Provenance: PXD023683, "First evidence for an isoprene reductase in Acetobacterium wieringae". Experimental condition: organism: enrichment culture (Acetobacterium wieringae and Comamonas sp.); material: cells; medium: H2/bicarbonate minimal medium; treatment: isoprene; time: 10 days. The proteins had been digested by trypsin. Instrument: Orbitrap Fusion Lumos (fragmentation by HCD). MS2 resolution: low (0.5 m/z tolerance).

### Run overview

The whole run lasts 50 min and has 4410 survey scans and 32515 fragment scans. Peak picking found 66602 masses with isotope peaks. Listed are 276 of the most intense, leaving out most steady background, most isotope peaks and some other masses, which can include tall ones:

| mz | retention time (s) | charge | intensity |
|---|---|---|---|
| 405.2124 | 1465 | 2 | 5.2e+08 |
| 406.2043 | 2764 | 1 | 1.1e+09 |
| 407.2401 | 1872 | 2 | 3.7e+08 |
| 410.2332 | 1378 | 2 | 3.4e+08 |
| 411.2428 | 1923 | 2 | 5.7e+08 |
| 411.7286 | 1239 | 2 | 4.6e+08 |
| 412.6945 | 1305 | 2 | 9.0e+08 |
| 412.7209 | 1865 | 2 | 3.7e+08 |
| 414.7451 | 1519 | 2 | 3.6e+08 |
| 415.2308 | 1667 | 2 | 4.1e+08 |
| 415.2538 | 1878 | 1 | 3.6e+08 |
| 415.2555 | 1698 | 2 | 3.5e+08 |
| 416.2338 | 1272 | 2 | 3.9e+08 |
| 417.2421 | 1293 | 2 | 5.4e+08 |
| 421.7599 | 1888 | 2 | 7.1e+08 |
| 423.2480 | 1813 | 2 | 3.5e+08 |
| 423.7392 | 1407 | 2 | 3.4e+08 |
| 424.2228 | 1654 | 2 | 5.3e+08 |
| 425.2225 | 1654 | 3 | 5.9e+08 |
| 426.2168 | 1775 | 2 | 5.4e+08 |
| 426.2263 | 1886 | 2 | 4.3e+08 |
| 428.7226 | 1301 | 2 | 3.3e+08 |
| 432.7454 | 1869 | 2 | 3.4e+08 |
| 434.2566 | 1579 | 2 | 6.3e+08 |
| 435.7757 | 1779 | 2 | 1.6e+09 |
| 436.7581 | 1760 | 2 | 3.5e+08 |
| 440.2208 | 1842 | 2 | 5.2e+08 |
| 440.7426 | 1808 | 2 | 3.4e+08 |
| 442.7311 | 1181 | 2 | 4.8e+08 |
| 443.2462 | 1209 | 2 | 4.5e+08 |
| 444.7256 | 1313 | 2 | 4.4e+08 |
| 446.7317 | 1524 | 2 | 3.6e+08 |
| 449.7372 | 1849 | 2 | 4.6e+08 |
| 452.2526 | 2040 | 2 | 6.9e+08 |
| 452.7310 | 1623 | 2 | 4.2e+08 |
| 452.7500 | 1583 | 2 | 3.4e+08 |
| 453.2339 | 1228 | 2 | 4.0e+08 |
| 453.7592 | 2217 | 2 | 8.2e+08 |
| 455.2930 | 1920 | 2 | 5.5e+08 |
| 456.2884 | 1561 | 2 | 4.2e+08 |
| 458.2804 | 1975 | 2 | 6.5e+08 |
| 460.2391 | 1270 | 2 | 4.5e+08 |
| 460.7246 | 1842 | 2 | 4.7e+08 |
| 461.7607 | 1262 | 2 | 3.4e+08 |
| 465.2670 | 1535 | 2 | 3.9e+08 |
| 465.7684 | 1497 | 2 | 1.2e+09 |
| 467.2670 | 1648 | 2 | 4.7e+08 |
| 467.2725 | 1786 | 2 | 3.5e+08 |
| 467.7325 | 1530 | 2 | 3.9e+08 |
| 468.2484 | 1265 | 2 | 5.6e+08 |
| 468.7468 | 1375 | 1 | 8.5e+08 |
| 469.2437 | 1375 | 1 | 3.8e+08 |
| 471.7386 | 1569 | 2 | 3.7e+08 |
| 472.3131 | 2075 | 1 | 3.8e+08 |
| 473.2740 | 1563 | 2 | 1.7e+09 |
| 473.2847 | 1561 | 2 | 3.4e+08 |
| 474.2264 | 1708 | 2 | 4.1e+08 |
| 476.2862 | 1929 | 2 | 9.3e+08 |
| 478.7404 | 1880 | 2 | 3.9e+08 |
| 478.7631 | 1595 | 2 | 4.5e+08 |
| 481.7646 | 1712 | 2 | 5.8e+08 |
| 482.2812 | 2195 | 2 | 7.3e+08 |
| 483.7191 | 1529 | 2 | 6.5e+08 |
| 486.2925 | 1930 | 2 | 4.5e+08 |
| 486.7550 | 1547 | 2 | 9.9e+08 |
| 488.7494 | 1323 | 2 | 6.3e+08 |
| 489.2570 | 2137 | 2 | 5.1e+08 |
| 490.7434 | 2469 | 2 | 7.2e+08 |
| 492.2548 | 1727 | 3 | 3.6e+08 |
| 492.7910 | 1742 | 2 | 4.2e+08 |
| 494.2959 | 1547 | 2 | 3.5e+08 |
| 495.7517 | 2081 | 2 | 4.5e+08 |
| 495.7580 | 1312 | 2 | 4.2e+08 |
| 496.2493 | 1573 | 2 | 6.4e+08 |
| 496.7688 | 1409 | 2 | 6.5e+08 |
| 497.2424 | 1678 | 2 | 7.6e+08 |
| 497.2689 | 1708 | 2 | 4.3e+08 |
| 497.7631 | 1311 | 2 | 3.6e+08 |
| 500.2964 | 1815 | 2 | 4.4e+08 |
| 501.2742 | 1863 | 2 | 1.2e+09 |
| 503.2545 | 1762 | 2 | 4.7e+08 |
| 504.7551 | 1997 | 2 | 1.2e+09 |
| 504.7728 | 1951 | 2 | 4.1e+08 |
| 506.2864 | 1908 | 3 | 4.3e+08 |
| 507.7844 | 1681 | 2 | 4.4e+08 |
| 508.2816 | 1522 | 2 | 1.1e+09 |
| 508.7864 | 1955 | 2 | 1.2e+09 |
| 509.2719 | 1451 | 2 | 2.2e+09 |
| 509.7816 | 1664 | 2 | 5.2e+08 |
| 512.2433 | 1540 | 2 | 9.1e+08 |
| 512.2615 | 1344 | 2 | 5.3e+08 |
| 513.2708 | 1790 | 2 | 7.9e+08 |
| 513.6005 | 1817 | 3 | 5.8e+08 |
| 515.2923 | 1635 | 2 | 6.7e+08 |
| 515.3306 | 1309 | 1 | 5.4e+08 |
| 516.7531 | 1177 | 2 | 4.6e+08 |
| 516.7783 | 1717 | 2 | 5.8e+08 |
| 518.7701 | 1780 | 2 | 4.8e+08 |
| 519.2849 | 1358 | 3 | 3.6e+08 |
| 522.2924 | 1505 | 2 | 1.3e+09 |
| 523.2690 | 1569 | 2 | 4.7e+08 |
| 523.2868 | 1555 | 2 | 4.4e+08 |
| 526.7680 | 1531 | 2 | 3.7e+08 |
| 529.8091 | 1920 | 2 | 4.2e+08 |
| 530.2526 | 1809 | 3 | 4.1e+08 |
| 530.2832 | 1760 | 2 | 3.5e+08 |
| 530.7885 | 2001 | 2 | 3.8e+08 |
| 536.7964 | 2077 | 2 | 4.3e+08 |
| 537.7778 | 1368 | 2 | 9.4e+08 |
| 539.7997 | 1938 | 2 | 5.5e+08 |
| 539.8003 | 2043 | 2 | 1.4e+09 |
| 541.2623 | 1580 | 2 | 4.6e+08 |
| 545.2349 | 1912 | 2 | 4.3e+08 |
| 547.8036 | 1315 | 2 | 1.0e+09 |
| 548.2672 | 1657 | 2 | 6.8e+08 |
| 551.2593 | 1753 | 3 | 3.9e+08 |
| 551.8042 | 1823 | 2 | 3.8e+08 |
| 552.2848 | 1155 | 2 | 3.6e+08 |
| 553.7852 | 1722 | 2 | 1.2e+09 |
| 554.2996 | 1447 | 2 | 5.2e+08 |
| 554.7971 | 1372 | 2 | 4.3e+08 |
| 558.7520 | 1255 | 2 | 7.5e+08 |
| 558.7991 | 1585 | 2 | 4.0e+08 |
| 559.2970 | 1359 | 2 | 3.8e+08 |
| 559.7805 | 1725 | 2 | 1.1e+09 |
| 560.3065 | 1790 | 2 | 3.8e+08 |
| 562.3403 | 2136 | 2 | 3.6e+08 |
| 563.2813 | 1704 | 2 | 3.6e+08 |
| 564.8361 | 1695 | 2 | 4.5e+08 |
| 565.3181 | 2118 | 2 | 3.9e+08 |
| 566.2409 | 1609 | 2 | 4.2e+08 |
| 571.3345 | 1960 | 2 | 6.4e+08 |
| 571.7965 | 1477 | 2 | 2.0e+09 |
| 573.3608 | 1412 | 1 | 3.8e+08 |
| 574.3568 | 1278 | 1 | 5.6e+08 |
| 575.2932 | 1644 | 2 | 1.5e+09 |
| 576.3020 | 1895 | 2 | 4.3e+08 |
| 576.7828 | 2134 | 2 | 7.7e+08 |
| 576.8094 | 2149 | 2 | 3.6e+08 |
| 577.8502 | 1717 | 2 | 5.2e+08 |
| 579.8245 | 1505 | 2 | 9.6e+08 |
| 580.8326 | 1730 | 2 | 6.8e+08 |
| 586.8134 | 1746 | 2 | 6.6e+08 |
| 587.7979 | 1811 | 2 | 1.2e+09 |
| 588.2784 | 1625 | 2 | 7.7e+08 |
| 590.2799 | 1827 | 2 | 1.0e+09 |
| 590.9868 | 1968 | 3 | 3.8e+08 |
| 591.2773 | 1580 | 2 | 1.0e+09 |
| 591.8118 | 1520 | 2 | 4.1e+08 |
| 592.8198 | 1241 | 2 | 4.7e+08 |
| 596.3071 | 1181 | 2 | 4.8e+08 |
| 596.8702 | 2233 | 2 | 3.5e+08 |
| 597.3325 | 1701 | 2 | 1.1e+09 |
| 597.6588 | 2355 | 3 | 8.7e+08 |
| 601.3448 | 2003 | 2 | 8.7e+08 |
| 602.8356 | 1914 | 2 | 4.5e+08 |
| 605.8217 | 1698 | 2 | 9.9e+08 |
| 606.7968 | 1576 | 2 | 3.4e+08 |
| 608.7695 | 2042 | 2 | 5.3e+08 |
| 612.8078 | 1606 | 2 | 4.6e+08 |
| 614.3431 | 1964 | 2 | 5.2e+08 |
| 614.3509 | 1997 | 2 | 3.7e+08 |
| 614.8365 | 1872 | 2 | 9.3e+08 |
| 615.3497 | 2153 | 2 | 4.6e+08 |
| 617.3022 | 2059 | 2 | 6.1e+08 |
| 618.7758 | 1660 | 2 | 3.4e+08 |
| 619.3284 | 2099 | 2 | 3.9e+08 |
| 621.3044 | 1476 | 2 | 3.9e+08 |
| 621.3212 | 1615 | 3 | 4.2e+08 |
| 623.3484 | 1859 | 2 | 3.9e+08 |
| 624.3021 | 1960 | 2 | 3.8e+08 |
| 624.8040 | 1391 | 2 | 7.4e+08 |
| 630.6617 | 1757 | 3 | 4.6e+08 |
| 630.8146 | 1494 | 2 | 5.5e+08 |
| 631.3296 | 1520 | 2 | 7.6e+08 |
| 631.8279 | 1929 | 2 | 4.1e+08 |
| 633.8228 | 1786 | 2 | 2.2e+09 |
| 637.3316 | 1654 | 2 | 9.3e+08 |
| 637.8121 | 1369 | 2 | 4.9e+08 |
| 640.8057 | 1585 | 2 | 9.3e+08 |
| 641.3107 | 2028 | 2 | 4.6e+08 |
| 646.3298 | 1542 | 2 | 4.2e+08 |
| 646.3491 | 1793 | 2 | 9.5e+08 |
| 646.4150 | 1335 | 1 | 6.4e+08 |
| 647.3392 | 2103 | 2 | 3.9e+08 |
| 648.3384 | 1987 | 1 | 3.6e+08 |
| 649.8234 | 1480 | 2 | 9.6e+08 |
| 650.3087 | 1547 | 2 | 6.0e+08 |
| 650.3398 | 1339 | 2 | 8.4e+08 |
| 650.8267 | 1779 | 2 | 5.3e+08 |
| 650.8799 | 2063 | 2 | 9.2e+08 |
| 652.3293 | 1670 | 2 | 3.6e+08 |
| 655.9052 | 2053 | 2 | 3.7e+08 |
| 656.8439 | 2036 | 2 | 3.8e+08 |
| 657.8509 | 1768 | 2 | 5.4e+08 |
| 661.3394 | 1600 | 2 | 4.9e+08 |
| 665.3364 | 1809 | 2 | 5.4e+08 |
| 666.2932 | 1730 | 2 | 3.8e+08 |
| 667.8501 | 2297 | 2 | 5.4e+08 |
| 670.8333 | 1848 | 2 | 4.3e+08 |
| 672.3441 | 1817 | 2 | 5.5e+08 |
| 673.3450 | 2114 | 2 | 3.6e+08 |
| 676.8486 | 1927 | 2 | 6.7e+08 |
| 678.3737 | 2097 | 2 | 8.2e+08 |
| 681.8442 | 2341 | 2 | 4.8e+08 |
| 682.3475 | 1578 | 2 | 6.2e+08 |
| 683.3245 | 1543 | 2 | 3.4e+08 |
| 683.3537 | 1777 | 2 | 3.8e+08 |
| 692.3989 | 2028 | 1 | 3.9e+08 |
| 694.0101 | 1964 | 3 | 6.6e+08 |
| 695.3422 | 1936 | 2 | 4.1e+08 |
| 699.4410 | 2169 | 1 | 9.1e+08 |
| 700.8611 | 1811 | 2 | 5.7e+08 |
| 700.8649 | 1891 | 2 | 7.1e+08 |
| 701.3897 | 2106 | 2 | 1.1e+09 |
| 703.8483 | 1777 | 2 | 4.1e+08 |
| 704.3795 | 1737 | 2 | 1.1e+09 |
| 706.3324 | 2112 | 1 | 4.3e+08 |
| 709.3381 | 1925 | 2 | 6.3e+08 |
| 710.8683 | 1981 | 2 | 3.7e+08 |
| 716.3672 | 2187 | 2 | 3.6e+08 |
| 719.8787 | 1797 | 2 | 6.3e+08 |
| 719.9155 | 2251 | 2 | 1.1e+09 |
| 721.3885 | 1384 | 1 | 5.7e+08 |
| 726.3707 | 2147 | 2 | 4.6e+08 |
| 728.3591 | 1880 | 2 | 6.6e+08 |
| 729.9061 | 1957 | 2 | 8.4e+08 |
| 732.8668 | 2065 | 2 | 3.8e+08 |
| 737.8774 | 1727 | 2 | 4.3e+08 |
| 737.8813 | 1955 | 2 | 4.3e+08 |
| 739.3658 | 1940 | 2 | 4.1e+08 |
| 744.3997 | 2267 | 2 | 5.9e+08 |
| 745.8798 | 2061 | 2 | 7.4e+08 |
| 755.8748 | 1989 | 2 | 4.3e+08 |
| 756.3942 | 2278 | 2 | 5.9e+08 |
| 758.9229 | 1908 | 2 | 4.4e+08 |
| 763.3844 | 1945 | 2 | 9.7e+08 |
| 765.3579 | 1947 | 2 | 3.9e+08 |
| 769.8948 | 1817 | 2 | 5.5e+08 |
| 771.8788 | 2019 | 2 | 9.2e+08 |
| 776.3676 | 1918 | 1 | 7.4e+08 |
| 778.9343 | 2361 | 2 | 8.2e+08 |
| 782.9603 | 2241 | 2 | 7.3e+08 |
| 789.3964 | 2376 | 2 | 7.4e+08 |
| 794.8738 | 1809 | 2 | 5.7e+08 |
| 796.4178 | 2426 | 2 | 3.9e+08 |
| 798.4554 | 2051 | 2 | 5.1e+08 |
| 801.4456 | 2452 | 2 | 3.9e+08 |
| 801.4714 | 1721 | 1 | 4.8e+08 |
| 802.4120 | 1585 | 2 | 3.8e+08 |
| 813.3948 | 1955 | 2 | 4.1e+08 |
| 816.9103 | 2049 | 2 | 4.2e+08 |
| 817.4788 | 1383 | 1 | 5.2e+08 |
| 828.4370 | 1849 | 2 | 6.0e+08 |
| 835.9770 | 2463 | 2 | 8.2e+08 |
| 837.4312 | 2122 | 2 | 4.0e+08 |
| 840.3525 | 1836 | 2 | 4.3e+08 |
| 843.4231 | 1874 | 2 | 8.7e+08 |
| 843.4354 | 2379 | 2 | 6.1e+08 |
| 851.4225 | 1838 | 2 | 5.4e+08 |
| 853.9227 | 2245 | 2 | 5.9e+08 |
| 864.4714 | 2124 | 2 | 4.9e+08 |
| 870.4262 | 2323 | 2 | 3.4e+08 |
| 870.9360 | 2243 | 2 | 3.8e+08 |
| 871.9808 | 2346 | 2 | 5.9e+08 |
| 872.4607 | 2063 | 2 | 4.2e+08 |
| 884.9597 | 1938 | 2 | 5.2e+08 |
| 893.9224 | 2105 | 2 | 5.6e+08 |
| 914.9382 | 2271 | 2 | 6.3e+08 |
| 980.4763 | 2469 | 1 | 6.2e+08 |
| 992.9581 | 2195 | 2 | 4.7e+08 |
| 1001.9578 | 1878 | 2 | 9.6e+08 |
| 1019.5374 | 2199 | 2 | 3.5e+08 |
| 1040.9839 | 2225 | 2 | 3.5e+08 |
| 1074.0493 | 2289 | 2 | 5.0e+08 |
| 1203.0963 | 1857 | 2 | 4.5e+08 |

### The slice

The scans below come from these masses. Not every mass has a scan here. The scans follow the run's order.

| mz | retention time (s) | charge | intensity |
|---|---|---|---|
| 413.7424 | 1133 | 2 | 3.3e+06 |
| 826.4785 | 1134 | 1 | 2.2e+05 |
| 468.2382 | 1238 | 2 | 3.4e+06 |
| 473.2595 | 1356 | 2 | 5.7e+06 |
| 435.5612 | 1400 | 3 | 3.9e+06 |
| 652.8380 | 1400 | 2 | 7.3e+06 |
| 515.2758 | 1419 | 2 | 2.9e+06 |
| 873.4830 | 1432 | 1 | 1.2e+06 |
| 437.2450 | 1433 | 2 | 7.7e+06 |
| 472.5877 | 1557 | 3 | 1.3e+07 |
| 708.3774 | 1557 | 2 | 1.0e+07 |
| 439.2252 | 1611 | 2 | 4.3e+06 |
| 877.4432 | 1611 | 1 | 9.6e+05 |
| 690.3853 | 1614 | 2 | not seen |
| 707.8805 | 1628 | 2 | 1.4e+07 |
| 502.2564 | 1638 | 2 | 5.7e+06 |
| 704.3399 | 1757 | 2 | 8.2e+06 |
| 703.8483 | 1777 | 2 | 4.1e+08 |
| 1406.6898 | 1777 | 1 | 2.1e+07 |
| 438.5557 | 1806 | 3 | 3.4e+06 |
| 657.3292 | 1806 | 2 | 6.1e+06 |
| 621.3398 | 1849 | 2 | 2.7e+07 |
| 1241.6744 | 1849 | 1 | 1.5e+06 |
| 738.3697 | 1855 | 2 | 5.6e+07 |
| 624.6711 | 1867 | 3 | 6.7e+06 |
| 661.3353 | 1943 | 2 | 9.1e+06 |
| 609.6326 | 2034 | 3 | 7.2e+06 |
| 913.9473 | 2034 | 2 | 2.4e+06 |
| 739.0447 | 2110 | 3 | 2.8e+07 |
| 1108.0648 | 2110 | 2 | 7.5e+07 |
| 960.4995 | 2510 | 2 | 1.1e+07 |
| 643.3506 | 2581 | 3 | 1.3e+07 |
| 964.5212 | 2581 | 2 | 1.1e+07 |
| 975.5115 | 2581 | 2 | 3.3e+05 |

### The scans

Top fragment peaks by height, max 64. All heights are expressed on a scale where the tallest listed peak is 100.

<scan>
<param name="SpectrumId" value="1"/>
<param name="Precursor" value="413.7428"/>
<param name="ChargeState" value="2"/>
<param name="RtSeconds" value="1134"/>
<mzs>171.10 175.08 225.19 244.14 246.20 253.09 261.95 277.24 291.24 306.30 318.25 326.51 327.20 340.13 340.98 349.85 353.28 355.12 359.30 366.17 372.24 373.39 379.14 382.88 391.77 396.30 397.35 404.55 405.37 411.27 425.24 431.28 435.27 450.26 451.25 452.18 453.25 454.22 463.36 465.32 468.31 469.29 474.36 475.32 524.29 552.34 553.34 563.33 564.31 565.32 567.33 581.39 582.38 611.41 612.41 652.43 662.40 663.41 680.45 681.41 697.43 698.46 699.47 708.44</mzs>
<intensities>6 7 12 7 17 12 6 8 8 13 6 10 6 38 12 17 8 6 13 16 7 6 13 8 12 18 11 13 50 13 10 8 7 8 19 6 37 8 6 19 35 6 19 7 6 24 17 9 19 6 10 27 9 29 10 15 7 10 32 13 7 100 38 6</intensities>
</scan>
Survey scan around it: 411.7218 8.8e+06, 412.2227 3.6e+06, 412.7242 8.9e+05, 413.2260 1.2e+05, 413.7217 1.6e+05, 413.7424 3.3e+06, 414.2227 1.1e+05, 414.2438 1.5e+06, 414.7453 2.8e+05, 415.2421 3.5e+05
Peak assignments:
y2 246.20
y5++ 306.30
y6++ 349.85
b3 353.28
y3 359.30
b4-H2O 450.26
b4-NH3 451.25
b4-NH3 isotope 452.18
b4 468.31
b4 isotope 469.29
y4 474.36
y4 isotope 475.32
b5-H2O 563.33
b5-NH3 564.31
b5-NH3 isotope 565.32
b5 581.39
b5 isotope 582.38
y5 611.41
y5 isotope 612.41
b6-H2O 662.40
b6-NH3 663.41
b6 680.45
y6 698.46
y6 isotope 699.47
Best candidate: KSHDIVK - 90%

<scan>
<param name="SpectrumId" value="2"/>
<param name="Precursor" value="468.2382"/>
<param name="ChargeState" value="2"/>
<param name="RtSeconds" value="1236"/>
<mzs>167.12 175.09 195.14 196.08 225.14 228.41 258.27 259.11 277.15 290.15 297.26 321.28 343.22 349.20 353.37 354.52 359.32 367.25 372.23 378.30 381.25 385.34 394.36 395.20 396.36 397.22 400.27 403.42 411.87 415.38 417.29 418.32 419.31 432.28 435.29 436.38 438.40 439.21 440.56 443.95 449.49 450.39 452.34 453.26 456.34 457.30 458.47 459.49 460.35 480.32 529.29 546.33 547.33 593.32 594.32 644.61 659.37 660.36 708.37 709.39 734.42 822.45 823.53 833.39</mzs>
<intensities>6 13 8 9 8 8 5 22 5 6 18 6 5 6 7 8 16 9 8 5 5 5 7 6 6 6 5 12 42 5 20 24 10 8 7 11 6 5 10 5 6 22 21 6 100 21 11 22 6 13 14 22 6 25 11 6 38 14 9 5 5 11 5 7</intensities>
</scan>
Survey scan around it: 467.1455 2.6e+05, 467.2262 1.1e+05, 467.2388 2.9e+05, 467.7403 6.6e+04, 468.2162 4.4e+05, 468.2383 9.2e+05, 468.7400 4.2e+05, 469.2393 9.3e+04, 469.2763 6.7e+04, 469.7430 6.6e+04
Peak assignments:
y1 175.09
y5++ 297.26
b3 343.22
y3 359.32
y7++ 411.87
y4-H2O 438.40
y4 456.34
y4 isotope 457.30
parent-H2O++ 459.49
b4 480.32
y5 593.32
y5 isotope 594.32
y6 708.37
y6 isotope 709.39
y7 822.45
y7 isotope 823.53
Best candidate: INDHPPSR - 85%

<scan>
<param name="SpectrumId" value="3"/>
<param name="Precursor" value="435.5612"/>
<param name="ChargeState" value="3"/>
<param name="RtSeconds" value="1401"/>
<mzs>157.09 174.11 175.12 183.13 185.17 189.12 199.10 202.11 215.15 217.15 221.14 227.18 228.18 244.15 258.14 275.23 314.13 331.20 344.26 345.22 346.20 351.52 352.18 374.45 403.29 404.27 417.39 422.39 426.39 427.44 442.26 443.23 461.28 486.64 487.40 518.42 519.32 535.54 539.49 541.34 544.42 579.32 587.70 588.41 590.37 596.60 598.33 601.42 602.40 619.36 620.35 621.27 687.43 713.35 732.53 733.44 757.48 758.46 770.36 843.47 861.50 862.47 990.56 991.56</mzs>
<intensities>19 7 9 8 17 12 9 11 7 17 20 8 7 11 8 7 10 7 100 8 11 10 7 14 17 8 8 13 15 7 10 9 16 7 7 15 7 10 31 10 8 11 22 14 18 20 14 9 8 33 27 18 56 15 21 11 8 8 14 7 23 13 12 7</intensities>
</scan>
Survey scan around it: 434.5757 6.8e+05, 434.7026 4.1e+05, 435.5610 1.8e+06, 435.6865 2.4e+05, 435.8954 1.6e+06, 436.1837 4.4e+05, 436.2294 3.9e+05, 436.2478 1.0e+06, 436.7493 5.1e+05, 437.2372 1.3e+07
Peak assignments:
b2 228.18
y2-NH3 258.14
y2 275.23
y8+++ 331.20
y3 403.29
y7-H2O++ 422.39
y4 518.42
y9++ 539.49
y10++ 596.60
y5 619.36
y6 732.53
y6 isotope 733.44
y7-H2O 843.47
y7 861.50
y7 isotope 862.47
y8 990.56
y8 isotope 991.56
Best candidate: INSEELTDKQK - 99%

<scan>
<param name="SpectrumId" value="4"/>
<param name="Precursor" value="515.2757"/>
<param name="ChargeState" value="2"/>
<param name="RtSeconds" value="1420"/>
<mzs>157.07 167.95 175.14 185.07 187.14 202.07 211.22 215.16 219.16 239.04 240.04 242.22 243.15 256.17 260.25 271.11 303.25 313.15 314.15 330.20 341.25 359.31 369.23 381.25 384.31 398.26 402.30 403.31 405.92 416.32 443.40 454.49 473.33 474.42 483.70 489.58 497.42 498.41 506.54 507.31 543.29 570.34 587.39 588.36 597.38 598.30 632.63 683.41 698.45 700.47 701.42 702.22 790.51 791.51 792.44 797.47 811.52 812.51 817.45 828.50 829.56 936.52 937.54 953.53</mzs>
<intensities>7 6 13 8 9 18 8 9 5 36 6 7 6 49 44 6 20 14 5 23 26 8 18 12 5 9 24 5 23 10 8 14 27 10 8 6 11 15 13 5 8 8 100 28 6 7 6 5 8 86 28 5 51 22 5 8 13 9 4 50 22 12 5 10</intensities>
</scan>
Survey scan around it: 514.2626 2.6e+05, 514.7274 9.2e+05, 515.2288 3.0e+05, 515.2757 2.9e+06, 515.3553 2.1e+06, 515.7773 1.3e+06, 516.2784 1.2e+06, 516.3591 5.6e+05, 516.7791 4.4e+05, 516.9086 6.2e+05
Peak assignments:
y1-H2O 157.07
y1 175.14
b2-NH3 185.07
b2 202.07
y2 303.25
b3-NH3 313.15
b3 330.20
y3-H2O 384.31
y3 402.30
y3 isotope 403.31
b4 443.40
y4 473.33
y4 isotope 474.42
parent-H2O++ 506.54
y5-NH3 570.34
y5 587.39
y5 isotope 588.36
y6-NH3 683.41
y6 700.47
y6 isotope 701.42
y7-NH3 811.52
y7-NH3 isotope 812.51
y7 828.50
y7 isotope 829.56
Best candidate: SNQLNAVQR - 99%

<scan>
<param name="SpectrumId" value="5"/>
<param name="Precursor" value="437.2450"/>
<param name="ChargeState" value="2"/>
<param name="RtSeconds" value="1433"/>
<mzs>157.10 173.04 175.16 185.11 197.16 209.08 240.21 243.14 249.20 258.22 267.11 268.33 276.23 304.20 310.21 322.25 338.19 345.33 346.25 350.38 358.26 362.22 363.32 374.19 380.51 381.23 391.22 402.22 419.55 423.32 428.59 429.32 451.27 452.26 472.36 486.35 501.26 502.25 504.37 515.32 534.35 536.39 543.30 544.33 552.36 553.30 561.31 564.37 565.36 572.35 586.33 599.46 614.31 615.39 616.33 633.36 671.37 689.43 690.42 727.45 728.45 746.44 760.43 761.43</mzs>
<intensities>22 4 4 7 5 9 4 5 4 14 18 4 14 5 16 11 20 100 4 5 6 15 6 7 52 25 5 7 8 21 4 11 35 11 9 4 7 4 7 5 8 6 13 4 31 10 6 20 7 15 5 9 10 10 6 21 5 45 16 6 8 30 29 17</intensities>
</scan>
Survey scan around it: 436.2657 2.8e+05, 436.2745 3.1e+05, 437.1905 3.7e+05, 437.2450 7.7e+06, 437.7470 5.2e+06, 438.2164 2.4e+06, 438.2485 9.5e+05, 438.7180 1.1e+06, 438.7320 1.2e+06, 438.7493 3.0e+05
Peak assignments:
a2 157.10
b2 185.11
b3-H2O 304.20
y2 310.21
b3 322.25
y5++ 345.33
y6++ 380.51
y3 423.32
b4 451.27
b4 isotope 452.26
y4-H2O 534.35
a5 536.39
y4 552.36
y4 isotope 553.30
b5 564.37
b5 isotope 565.36
y5-H2O 671.37
y5 689.43
y5 isotope 690.42
b6 727.45
y6 760.43
y6 isotope 761.43
Best candidate: LAHELYK - 99%

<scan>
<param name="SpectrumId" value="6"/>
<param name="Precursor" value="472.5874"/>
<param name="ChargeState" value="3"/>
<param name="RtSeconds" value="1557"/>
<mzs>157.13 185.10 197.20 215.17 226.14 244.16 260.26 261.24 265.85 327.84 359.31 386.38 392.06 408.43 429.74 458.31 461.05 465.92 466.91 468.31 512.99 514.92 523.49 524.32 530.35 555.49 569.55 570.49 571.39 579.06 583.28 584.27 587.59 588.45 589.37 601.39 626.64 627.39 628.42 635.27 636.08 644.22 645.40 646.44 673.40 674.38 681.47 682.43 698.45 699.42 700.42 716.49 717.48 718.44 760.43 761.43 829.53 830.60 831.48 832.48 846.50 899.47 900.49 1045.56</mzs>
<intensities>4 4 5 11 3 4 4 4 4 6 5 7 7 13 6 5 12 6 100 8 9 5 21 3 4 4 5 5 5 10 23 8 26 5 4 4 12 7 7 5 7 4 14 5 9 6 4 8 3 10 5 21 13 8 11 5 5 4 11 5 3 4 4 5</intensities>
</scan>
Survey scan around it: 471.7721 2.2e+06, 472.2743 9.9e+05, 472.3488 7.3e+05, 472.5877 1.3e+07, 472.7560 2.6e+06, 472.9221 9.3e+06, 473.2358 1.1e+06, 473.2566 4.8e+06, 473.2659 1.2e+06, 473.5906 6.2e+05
Peak assignments:
a2 215.17
y2 261.24
y7++ 408.43
y8++ 465.92
parent-H2O+++ 466.91
b4-H2O 468.31
b9-H2O++ 512.99
y9++ 523.49
y4 530.35
b5-H2O 583.28
y10++ 587.59
b5 601.39
y5-H2O 627.39
y5 645.40
y5 isotope 646.44
y6-NH3 699.42
y6 716.49
y6 isotope 717.48
y9 1045.56
Best candidate: ELKDDVADRLNK - 99%

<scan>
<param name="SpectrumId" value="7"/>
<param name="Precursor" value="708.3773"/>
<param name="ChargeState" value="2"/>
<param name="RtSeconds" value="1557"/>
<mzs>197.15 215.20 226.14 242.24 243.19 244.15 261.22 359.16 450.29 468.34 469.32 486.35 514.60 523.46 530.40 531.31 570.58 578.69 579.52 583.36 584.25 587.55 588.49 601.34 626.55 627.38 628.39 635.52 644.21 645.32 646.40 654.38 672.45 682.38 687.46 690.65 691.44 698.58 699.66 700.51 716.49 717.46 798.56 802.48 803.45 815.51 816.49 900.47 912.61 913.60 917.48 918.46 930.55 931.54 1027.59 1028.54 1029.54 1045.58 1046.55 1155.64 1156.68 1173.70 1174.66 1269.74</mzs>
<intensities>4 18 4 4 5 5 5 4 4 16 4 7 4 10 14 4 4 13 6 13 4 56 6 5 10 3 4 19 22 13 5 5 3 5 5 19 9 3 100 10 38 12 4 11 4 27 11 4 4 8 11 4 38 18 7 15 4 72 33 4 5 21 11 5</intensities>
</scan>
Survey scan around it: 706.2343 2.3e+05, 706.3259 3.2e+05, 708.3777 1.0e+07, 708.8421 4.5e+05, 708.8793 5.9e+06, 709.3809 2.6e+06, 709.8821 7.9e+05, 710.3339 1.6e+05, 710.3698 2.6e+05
Same neutral mass as scan 6, in a different charge state and at about the same time. The peaks in common include scan 6's b5, y2, y4, y6, y9, y9++ and y10++.
Peak assignments:
a2 215.20
b2-NH3 226.14
y2 261.22
b4-H2O 468.34
b4 486.35
y9++ 523.46
y4 530.40
y4 isotope 531.31
b5-H2O 583.36
y10++ 587.55
b5 601.34
y5-NH3 628.39
y11++ 644.21
a6 672.45
b6-H2O 682.38
y6-H2O 698.58
parent-H2O++ 699.66
y6 716.49
y6 isotope 717.46
y7-NH3 798.56
y7 815.51
y7 isotope 816.49
y8-H2O 912.61
y8-NH3 913.60
y8 930.55
y8 isotope 931.54
y9-H2O 1027.59
y9-NH3 1028.54
y9-NH3 isotope 1029.54
y9 1045.58
y9 isotope 1046.55
y10-NH3 1156.68
y10 1173.70
y10 isotope 1174.66
Best candidate: ELKDDVADRLNK - 99%

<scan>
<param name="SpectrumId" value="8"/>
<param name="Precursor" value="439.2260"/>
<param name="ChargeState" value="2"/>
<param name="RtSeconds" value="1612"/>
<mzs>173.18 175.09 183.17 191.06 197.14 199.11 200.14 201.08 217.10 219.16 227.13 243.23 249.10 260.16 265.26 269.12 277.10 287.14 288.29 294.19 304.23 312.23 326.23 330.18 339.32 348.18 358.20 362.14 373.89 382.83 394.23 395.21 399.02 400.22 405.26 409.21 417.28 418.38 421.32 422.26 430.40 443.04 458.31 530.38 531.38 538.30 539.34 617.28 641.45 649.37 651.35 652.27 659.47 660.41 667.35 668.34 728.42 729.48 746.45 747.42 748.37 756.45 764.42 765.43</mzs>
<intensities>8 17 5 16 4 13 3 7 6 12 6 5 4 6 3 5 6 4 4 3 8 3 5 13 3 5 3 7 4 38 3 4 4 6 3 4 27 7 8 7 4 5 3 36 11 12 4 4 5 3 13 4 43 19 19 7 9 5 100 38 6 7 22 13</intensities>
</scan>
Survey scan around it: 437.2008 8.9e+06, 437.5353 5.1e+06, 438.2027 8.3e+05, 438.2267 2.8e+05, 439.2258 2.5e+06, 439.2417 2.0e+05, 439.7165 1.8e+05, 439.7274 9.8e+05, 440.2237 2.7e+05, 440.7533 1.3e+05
Peak assignments:
y1 175.09
a2 191.06
b2-H2O 201.08
b2 219.16
y2-NH3 287.14
y2 304.23
b3-H2O 330.18
b3 348.18
y3-NH3 400.22
y3 417.28
y3 isotope 418.38
y4 530.38
y4 isotope 531.38
y5-H2O 641.45
y5 659.47
y5 isotope 660.41
y6-H2O 728.42
y6 746.45
y6 isotope 747.42
Best candidate: MSEIIER - 98%

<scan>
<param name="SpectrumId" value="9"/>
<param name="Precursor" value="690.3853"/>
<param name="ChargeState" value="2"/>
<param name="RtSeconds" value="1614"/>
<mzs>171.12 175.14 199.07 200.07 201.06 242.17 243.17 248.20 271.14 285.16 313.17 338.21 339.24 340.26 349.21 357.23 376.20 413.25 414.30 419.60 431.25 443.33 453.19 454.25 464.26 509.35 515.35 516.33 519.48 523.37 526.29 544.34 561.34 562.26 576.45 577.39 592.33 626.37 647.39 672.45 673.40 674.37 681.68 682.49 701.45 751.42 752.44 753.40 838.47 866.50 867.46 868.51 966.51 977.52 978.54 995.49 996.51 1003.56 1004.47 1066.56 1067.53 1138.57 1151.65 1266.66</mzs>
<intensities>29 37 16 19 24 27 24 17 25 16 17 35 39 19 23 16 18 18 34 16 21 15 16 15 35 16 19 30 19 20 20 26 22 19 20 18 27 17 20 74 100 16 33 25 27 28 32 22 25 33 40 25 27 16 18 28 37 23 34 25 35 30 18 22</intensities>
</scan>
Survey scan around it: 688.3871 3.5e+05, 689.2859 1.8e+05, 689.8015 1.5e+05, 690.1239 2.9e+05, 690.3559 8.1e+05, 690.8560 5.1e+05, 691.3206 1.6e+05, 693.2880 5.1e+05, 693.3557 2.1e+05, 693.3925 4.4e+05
Peak assignments: none
Best candidate: unidentified

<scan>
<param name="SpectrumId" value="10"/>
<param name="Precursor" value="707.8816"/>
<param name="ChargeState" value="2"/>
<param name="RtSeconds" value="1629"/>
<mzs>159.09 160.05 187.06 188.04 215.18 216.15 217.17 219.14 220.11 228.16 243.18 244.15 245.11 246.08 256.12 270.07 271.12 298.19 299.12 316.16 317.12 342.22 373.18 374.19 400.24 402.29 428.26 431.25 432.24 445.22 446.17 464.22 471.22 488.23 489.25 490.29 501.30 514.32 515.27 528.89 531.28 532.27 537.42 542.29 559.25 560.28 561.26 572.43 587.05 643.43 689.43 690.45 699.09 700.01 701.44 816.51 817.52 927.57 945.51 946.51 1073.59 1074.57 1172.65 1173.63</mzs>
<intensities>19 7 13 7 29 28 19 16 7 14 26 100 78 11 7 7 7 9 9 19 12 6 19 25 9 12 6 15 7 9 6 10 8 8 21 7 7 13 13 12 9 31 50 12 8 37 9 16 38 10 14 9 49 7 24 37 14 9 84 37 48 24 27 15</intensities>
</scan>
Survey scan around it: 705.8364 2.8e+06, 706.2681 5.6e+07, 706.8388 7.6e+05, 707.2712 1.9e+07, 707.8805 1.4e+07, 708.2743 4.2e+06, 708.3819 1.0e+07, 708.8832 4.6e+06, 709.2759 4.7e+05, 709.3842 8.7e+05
Peak assignments:
a2 215.18
b2 243.18
b3 342.22
y3 402.29
y4 501.30
y9++ 537.42
y5 572.43
y10++ 587.05
y11++ 643.43
parent-H2O++ 699.09
y6 701.44
y7 816.51
y7 isotope 817.52
y8 945.51
y8 isotope 946.51
y9 1073.59
y9 isotope 1074.57
y10 1172.65
y10 isotope 1173.63
Best candidate: EIVKEDEAVLNR - 99%

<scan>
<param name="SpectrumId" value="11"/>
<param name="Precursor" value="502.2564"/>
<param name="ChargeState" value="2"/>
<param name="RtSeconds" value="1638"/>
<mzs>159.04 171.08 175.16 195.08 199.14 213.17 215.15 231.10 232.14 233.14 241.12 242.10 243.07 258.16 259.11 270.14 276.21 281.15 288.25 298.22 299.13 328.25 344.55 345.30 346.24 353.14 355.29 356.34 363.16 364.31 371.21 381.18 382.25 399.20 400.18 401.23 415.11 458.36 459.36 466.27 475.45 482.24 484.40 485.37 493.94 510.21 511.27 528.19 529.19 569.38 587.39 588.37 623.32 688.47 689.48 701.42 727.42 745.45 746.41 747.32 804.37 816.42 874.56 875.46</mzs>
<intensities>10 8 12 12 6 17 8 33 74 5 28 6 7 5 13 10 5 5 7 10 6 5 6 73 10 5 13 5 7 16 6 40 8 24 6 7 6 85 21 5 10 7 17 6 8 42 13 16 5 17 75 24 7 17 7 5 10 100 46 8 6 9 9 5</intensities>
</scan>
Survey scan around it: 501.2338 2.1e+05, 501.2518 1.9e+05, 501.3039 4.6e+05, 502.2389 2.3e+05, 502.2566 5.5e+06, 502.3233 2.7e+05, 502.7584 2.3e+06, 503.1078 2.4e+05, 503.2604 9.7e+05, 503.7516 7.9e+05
Peak assignments:
y1 175.16
y2-NH3 215.15
a2 231.10
y2 232.14
b2-H2O 241.12
b2 259.11
a3 288.25
b3-H2O 298.22
y3-NH3 328.25
y3 345.30
b4-H2O 399.20
b4-H2O isotope 400.18
y4 458.36
y4 isotope 459.36
b5-H2O 528.19
b5-H2O isotope 529.19
y5-H2O 569.38
y5 587.39
y5 isotope 588.37
y6 688.47
y6 isotope 689.48
y7-H2O 727.42
y7 745.45
y7 isotope 746.41
y8 874.56
y8 isotope 875.46
Best candidate: EEGTELIGR - 99%

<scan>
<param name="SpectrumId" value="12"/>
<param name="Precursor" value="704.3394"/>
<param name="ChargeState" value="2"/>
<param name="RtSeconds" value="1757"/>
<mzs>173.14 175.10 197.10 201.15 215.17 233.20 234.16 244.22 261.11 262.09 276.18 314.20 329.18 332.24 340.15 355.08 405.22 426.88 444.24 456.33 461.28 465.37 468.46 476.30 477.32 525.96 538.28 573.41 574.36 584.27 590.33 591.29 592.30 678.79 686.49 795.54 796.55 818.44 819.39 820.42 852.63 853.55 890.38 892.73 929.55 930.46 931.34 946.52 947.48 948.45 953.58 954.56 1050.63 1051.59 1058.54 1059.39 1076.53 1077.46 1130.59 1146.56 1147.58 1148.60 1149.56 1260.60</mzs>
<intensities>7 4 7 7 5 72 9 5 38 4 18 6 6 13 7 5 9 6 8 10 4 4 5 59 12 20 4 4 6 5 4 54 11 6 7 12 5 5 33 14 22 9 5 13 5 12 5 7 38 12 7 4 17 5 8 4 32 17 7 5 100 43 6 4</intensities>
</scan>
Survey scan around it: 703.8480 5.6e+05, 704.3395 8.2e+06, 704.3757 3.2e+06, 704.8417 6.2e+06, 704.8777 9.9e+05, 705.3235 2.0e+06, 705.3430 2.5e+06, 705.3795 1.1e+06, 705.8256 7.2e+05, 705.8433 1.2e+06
Peak assignments:
y1 175.10
a2 233.20
b2 261.11
y2 276.18
b3-H2O 314.20
b3 332.24
y3 405.22
b4-NH3 444.24
b4 461.28
y4 476.30
y4 isotope 477.32
y5 591.29
y5 isotope 592.30
y7 819.39
y7 isotope 820.42
y8-H2O 929.55
y8-NH3 930.46
y8-NH3 isotope 931.34
y8 947.48
y8 isotope 948.45
y9-H2O 1058.54
y9 1076.53
y9 isotope 1077.46
y10-NH3 1130.59
y10 1147.58
y10 isotope 1148.60
y11 1260.60
Best candidate: FIAEQDLN(+0.98)AETR - 99%

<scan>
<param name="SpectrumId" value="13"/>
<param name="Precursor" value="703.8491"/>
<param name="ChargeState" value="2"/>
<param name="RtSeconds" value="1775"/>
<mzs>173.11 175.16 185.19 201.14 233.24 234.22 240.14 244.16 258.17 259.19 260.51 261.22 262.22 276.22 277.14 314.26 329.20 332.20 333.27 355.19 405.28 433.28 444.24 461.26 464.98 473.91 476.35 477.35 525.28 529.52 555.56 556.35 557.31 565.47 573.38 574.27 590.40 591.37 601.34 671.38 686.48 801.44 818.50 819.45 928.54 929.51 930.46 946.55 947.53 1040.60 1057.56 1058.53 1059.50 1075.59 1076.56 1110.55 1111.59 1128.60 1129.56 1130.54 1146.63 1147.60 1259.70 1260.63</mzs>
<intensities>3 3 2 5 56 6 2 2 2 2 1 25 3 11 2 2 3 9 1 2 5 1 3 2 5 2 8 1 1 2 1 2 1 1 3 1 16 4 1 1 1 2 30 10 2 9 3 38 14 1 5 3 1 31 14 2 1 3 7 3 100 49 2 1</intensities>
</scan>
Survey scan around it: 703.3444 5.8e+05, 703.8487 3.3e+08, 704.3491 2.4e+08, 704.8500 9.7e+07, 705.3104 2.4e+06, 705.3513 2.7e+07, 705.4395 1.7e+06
Compared with scan 12, the neutral mass is about 0.98 Da lighter. Recurring here: that scan's b2, b3, b4, y1, y2, y3 and y4.
Peak assignments:
y1 175.16
a2 233.24
b2-NH3 244.16
b2 261.22
y2 276.22
b3 332.20
y3 405.28
b4 461.26
y8-H2O++ 464.98
y4 476.35
y4 isotope 477.35
y5-NH3 573.38
y5-NH3 isotope 574.27
y5 590.40
y5 isotope 591.37
y7 818.50
y7 isotope 819.45
y8-H2O 928.54
y8-NH3 929.51
y8-NH3 isotope 930.46
y8 946.55
y8 isotope 947.53
y9-H2O 1057.56
y9 1075.59
y9 isotope 1076.56
y10-H2O 1128.60
y10-NH3 1129.56
y10-NH3 isotope 1130.54
y10 1146.63
y10 isotope 1147.60
y11 1259.70
y11 isotope 1260.63
Best candidate: FIAEQDLNAETR - 99%

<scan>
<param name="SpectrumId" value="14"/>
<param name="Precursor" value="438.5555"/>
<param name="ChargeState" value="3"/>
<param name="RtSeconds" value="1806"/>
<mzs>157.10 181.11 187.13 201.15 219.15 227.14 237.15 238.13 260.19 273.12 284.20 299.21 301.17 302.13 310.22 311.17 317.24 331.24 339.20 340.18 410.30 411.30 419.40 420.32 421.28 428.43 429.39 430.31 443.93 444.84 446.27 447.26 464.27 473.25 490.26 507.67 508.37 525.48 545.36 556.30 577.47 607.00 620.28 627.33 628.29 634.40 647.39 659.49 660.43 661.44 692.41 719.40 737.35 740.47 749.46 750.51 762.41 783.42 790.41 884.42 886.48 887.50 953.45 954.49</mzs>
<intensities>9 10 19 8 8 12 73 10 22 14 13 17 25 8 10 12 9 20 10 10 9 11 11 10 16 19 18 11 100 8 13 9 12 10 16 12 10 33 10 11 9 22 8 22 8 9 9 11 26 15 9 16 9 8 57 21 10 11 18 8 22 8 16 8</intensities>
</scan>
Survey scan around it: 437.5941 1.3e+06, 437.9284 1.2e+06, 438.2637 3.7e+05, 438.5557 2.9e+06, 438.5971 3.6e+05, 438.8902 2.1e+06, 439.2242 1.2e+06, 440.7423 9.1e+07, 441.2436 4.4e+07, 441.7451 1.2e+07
Peak assignments:
a2 237.15
y2 260.19
y3 331.24
y4 430.31
y8++ 443.93
y9++ 525.48
y5 577.47
y10++ 607.00
y6 692.41
b6 737.35
y7 749.46
y7 isotope 750.51
b7 884.42
y8 886.48
y8 isotope 887.50
Best candidate: TYYHGDFVAIK - 99%

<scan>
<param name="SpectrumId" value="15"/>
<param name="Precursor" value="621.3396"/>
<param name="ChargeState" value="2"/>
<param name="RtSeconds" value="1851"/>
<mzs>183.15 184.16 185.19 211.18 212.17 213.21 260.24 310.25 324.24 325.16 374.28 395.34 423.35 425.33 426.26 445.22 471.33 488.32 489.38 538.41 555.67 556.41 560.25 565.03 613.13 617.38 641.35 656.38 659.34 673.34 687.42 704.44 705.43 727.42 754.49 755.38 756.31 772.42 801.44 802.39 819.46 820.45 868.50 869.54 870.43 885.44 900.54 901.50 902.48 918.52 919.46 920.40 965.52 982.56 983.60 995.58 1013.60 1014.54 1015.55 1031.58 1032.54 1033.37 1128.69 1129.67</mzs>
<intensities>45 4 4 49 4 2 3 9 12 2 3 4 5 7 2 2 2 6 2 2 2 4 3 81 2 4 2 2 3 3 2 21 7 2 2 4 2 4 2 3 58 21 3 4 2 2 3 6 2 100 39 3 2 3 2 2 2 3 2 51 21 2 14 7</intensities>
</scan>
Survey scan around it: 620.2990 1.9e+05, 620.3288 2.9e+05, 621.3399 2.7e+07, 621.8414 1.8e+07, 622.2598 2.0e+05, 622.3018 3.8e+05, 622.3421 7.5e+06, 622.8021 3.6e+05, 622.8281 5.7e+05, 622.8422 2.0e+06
Peak assignments:
a2 183.15
b2 211.18
y2 260.24
b3 324.24
y3 374.28
a4 395.34
b4 423.35
y4-NH3 471.33
y4 488.32
y4 isotope 489.38
b5 538.41
y10++ 565.03
y5 617.38
y6 704.44
y6 isotope 705.43
b7 754.49
y7-H2O 801.44
y7-NH3 802.39
y7 819.46
y7 isotope 820.45
b8 868.50
y8-H2O 900.54
y8-NH3 901.50
y8-NH3 isotope 902.48
y8 918.52
y8 isotope 919.46
b9-NH3 965.52
b9 982.56
b9 isotope 983.60
y9-H2O 1013.60
y9-NH3 1014.54
y9-NH3 isotope 1015.55
y9 1031.58
y9 isotope 1032.54
y10 1128.69
y10 isotope 1129.67
Best candidate: LPIVDSENNLK - 99%

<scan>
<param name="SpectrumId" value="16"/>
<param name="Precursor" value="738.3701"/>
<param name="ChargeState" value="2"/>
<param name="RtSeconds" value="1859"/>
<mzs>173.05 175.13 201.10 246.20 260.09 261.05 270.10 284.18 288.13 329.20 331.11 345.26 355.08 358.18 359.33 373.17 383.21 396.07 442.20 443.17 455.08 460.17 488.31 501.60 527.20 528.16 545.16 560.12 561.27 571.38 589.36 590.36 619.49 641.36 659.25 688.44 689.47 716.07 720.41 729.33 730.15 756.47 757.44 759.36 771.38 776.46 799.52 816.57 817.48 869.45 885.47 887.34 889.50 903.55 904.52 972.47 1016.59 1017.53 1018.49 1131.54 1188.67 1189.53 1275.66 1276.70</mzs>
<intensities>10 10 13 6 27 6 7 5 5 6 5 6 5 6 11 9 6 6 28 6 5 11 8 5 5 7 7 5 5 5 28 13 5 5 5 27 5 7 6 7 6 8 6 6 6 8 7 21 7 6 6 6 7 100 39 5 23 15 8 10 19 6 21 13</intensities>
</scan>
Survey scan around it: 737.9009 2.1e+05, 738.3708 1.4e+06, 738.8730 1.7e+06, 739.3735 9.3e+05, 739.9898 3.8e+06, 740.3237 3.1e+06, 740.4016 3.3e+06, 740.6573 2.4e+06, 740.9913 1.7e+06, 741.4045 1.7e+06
Peak assignments:
a2 173.05
y1 175.13
b2 201.10
y2 246.20
a3 260.09
b3-H2O 270.10
b3 288.13
b4 345.26
y3 359.33
b5-H2O 442.20
b5-H2O isotope 443.17
b5 460.17
y4 488.31
y5-H2O 571.38
y5 589.36
y5 isotope 590.36
y6 688.44
y6 isotope 689.47
b8-NH3 771.38
y7-NH3 799.52
y7 816.57
y7 isotope 817.48
b9-H2O 869.45
y8-H2O 885.47
b9 887.34
y8 903.55
y8 isotope 904.52
y9 1016.59
y9 isotope 1017.53
y10 1131.54
y11 1188.67
y11 isotope 1189.53
y12 1275.66
y12 isotope 1276.70
Best candidate: EASGDISQVTEIAR - 99%

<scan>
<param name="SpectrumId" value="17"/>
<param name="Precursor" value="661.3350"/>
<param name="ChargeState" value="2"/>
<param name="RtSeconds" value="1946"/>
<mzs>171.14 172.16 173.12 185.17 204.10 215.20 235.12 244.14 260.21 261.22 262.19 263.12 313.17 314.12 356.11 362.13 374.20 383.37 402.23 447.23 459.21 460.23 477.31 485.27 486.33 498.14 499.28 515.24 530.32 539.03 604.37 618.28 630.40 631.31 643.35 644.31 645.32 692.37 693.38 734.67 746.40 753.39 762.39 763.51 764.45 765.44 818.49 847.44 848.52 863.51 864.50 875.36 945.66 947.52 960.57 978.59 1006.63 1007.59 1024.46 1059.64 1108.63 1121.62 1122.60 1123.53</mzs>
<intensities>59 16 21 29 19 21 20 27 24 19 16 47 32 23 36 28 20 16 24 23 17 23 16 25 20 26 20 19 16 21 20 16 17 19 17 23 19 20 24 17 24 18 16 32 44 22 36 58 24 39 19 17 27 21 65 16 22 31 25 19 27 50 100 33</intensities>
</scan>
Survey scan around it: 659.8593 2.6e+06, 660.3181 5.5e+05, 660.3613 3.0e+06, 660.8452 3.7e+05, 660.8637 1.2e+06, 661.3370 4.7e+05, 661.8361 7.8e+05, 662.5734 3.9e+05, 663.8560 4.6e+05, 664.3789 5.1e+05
Peak assignments:
a2 235.12
y2-NH3 244.14
b2 263.12
y3-H2O 356.11
b3 362.13
y3 374.20
a4 447.23
y4-NH3 485.27
y9++ 530.32
y5 631.31
y6 746.40
y7 847.44
y7 isotope 848.52
y8 960.57
y9 1059.64
Best candidate: FDVLTDEQINK - 98%

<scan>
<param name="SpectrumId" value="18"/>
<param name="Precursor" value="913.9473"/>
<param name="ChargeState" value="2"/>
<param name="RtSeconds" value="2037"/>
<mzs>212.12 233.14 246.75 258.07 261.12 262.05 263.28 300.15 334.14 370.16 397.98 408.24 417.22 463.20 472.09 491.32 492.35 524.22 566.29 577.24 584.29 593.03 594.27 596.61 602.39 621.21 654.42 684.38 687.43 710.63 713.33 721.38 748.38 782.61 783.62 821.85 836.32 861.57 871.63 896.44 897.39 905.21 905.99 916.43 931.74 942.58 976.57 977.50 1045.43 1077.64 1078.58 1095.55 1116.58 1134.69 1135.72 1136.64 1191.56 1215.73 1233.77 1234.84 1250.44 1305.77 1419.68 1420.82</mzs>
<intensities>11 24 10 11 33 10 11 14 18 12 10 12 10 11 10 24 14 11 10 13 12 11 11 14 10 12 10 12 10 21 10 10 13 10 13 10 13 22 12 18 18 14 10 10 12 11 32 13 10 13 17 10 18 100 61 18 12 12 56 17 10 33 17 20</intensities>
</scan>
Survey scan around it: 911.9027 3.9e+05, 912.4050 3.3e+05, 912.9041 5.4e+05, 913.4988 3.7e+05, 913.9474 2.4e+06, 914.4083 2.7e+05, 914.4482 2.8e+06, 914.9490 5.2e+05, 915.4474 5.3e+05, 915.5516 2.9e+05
Peak assignments:
a2 233.14
b2 261.12
b3 408.24
y4 491.32
a5 566.29
b5 594.27
y14++ 710.63
y7 748.38
y8 861.57
parent-H2O++ 905.21
y9 976.57
y9 isotope 977.50
y10 1077.64
y11 1134.69
y11 isotope 1135.72
y12-H2O 1215.73
y12 1233.77
y12 isotope 1234.84
y14 1419.68
Best candidate: MEFDAVGTDLGSISEKK - 99%

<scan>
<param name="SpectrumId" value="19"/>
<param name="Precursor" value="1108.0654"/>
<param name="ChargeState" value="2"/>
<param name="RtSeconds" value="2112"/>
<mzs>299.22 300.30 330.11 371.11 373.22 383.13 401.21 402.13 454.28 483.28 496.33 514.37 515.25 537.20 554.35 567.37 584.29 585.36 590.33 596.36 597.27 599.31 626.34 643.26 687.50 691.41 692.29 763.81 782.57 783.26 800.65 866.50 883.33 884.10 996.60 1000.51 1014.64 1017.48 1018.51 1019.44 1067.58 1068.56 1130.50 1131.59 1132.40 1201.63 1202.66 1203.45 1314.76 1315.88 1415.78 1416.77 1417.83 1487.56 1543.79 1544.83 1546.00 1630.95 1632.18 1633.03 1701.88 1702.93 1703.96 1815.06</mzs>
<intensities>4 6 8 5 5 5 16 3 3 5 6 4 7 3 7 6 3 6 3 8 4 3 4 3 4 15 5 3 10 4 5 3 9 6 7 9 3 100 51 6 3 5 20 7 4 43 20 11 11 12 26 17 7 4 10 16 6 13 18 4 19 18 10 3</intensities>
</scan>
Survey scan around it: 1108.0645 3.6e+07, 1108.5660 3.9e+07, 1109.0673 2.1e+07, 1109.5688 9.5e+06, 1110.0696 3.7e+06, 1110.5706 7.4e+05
Peak assignments:
b3 330.11
a4 373.22
b4-H2O 383.13
b4 401.21
b4 isotope 402.13
b5-H2O 496.33
b5 514.37
b6-H2O 567.37
b6 585.36
y5 590.33
y6 691.41
y6 isotope 692.29
b9-H2O 782.57
b11-H2O 996.60
y9-NH3 1000.51
b11 1014.64
y9 1017.48
y9 isotope 1018.51
b12-H2O 1067.58
b12-NH3 1068.56
y10 1130.50
y10 isotope 1131.59
y11 1201.63
y11 isotope 1202.66
y12 1314.76
y13 1415.78
y13 isotope 1416.77
y15 1543.79
y16 1630.95
y17 1701.88
y17 isotope 1702.93
y18 1815.06
Best candidate: TLDAIASGATIAIPNDTTNEAR - 99%

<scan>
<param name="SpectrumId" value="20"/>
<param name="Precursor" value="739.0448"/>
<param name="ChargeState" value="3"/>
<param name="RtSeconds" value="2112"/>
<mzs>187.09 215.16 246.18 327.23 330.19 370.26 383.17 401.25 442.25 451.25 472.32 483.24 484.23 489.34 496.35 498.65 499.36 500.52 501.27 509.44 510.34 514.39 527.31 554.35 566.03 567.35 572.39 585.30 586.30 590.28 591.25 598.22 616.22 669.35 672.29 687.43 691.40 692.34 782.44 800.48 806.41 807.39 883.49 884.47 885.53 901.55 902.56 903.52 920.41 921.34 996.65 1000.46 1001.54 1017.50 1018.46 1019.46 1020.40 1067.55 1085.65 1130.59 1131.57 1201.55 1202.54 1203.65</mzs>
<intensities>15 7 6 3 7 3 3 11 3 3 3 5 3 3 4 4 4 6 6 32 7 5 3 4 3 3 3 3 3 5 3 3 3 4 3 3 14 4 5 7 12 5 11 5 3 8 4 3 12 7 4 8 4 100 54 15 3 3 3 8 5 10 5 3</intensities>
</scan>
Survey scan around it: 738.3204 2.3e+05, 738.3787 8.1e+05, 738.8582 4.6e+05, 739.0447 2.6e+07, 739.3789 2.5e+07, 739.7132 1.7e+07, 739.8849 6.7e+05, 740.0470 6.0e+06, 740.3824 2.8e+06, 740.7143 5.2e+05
Same neutral mass as scan 19, in a different charge state and at about the same time. Recurring here: that scan's b4, b5, b6, y5, y6, y9, y10 and y11.
Peak assignments:
a2 187.09
b2 215.16
y2 246.18
b3 330.19
b4 401.25
y4 489.34
b5-H2O 496.35
y9++ 509.44
b5 514.39
b6-H2O 567.35
y5-H2O 572.39
b6 585.30
y5 590.28
y6 691.40
y6 isotope 692.34
b9-H2O 782.44
b9 800.48
y7 806.41
y7 isotope 807.39
b10-H2O 883.49
b10-H2O isotope 884.47
b10 901.55
b10 isotope 902.56
y8 920.41
y8 isotope 921.34
y9-NH3 1000.46
y9-NH3 isotope 1001.54
y9 1017.50
y9 isotope 1018.46
b12 1085.65
y10 1130.59
y10 isotope 1131.57
y11 1201.55
y11 isotope 1202.54
Best candidate: TLDAIASGATIAIPNDTTNEAR - 99%

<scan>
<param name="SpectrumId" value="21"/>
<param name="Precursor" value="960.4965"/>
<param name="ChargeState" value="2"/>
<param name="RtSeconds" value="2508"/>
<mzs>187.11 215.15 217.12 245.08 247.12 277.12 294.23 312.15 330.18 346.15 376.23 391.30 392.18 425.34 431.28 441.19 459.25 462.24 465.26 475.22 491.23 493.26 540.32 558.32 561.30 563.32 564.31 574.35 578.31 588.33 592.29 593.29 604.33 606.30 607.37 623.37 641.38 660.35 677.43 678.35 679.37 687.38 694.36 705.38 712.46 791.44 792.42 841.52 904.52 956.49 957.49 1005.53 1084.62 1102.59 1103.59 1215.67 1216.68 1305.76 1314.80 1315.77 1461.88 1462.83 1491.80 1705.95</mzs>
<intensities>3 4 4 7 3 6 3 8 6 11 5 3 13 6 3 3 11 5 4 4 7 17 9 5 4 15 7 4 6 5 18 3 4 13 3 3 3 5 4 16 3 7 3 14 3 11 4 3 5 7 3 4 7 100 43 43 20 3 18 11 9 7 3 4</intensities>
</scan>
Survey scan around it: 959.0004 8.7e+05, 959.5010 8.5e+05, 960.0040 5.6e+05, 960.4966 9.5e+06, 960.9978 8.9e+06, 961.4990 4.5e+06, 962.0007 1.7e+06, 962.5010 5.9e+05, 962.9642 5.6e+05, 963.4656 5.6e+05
Peak assignments:
a2 187.11
b2 215.15
y2-NH3 245.08
b3-H2O 312.15
b3 330.18
y3 391.30
a4 431.28
b4-H2O 441.19
b4 459.25
y4 462.24
y5 563.32
y5 isotope 564.31
a5 578.31
b5-H2O 588.33
b5 606.30
b5 isotope 607.37
y6-H2O 660.35
a6 677.43
y6 678.35
y6 isotope 679.37
b6-H2O 687.38
b6 705.38
y7 791.44
y7 isotope 792.42
y8 904.52
y9 1005.53
y10-H2O 1084.62
y10 1102.59
y10 isotope 1103.59
y11 1215.67
y11 isotope 1216.68
y12 1314.80
y12 isotope 1315.77
y13 1461.88
y13 isotope 1462.83
y15 1705.95
Best candidate: ITDEFVLPTIIDTAEDK - 99%

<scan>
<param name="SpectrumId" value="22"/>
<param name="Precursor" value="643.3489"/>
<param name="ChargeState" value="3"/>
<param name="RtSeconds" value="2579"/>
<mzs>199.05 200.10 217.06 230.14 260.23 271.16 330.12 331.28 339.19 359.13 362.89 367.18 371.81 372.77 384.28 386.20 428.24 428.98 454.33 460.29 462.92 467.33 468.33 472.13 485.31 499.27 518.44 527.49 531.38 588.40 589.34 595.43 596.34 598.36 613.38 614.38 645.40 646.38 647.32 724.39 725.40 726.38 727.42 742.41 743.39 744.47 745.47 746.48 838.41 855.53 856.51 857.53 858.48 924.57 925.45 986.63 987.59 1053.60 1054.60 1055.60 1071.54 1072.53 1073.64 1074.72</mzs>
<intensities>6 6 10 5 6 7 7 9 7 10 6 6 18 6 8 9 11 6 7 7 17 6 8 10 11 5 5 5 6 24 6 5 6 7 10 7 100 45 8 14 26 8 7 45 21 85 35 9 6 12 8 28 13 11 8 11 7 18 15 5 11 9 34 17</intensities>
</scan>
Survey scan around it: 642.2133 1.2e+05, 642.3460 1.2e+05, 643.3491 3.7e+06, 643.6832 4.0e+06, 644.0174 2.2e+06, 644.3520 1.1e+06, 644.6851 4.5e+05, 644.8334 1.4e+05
Peak assignments:
b2 200.10
y2 260.23
b3 271.16
y3 331.28
b4-NH3 367.18
b7++ 371.81
b4 384.28
b8++ 428.24
y4 460.29
b9-H2O++ 462.92
b5-H2O 467.33
b5-NH3 468.33
b9++ 472.13
b5 485.31
b10-H2O++ 527.49
y5 531.38
y6 588.40
y6 isotope 589.34
b6-H2O 595.43
b6-NH3 596.34
b6 613.38
y7 645.40
y7 isotope 646.38
b7-H2O 724.39
b7-NH3 725.40
b7-NH3 isotope 726.38
b7 742.41
b7 isotope 743.39
y8 744.47
y8 isotope 745.47
b8-NH3 838.41
b8 855.53
b8 isotope 856.51
y9 857.53
y9 isotope 858.48
b9-H2O 924.57
b9-H2O isotope 925.45
y10 986.63
y10 isotope 987.59
b10-H2O 1053.60
b10-H2O isotope 1054.60
b10 1071.54
b10 isotope 1072.53
y11 1073.64
y11 isotope 1074.72
Best candidate: QAAITQEISEIVGGAEALK - 99%

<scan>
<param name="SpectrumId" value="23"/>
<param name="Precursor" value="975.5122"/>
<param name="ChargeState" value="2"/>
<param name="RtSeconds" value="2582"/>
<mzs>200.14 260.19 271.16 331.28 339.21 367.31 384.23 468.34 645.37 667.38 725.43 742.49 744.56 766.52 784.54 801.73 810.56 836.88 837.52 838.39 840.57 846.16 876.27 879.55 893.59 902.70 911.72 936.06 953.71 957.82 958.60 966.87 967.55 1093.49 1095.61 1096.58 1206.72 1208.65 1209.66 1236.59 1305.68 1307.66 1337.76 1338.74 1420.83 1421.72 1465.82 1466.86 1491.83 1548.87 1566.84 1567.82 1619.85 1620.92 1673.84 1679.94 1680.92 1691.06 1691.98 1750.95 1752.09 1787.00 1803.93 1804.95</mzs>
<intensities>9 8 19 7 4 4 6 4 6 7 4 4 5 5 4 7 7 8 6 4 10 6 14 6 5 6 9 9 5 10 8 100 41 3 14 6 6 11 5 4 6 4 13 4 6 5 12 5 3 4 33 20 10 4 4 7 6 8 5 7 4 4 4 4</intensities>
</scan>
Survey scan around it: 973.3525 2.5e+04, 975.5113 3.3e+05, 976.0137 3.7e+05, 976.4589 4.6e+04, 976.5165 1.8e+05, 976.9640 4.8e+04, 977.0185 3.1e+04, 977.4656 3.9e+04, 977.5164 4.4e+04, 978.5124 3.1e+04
Compared with scan 22, this peptide measures about 21.98 Da heavier. Shared peaks include that scan's b2, b3, b4, b7, y2, y3, y7 and y8. Moved by the same mass: scan 22's b10 to 1093.49, y11 to 1095.61.
Peak assignments:
b2 200.14
y2 260.19
b3 271.16
y3 331.28
b4-NH3 367.31
b4 384.23
b5-NH3 468.34
y7 645.37
b7-NH3 725.43
b7 742.49
y8 744.56
b8-H2O 837.52
y9-NH3 or y16++ 840.57
y17++ 876.27
y18++ 911.72
parent-H2O++ 966.87
b10 1093.49
y11 1095.61
y11 isotope 1096.58
b11 1206.72
y12 1208.65
y12 isotope 1209.66
b12 1305.68
y13 1337.76
y13 isotope 1338.74
y14 1465.82
y14 isotope 1466.86
y15-H2O 1548.87
y15 1566.84
y15 isotope 1567.82
b16 1619.85
b16 isotope 1620.92
b17-NH3 1673.84
y16 1679.94
y16 isotope 1680.92
b17 1691.06
b17 isotope 1691.98
y17 1750.95
y17 isotope 1752.09
b18-NH3 1787.00
b18 1803.93
Best candidate: QAAITQEISEIVGGAEALK, carrying a sodium ion in place of a proton (+21.982 Da) at an undetermined site - 90%

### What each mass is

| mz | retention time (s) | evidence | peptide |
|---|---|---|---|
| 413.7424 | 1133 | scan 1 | KSHDIVK |
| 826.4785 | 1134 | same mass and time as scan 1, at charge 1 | KSHDIVK |
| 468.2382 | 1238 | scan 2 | INDHPPSR |
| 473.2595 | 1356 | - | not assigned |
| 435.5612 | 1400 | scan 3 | INSEELTDKQK |
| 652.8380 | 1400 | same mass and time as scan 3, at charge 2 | INSEELTDKQK |
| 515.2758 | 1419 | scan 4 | SNQLNAVQR |
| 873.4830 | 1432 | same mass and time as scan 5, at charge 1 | LAHELYK |
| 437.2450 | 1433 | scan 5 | LAHELYK |
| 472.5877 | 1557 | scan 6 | ELKDDVADRLNK |
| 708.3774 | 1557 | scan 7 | ELKDDVADRLNK |
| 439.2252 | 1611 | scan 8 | MSEIIER |
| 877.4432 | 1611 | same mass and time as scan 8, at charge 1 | MSEIIER |
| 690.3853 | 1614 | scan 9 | not assigned |
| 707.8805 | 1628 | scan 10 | EIVKEDEAVLNR |
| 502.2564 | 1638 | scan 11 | EEGTELIGR |
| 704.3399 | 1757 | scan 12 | FIAEQDLN(+0.98)AETR |
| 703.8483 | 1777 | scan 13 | FIAEQDLNAETR |
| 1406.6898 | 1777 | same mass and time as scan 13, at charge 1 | FIAEQDLNAETR |
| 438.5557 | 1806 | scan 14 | TYYHGDFVAIK |
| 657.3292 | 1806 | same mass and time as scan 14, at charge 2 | TYYHGDFVAIK |
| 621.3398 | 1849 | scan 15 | LPIVDSENNLK |
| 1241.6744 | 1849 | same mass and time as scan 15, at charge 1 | LPIVDSENNLK |
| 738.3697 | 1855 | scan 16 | EASGDISQVTEIAR |
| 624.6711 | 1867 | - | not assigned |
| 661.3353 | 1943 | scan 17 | FDVLTDEQINK |
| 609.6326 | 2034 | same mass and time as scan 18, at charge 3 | MEFDAVGTDLGSISEKK |
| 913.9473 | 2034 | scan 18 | MEFDAVGTDLGSISEKK |
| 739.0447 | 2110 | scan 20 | TLDAIASGATIAIPNDTTNEAR |
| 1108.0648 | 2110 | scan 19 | TLDAIASGATIAIPNDTTNEAR |
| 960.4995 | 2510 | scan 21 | ITDEFVLPTIIDTAEDK |
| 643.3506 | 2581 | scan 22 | QAAITQEISEIVGGAEALK |
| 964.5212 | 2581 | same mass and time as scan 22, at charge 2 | QAAITQEISEIVGGAEALK |
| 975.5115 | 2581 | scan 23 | QAAITQEISEIVGGAEALK and a sodium ion in place of a proton (+21.982 Da), position not fixed by the fragments |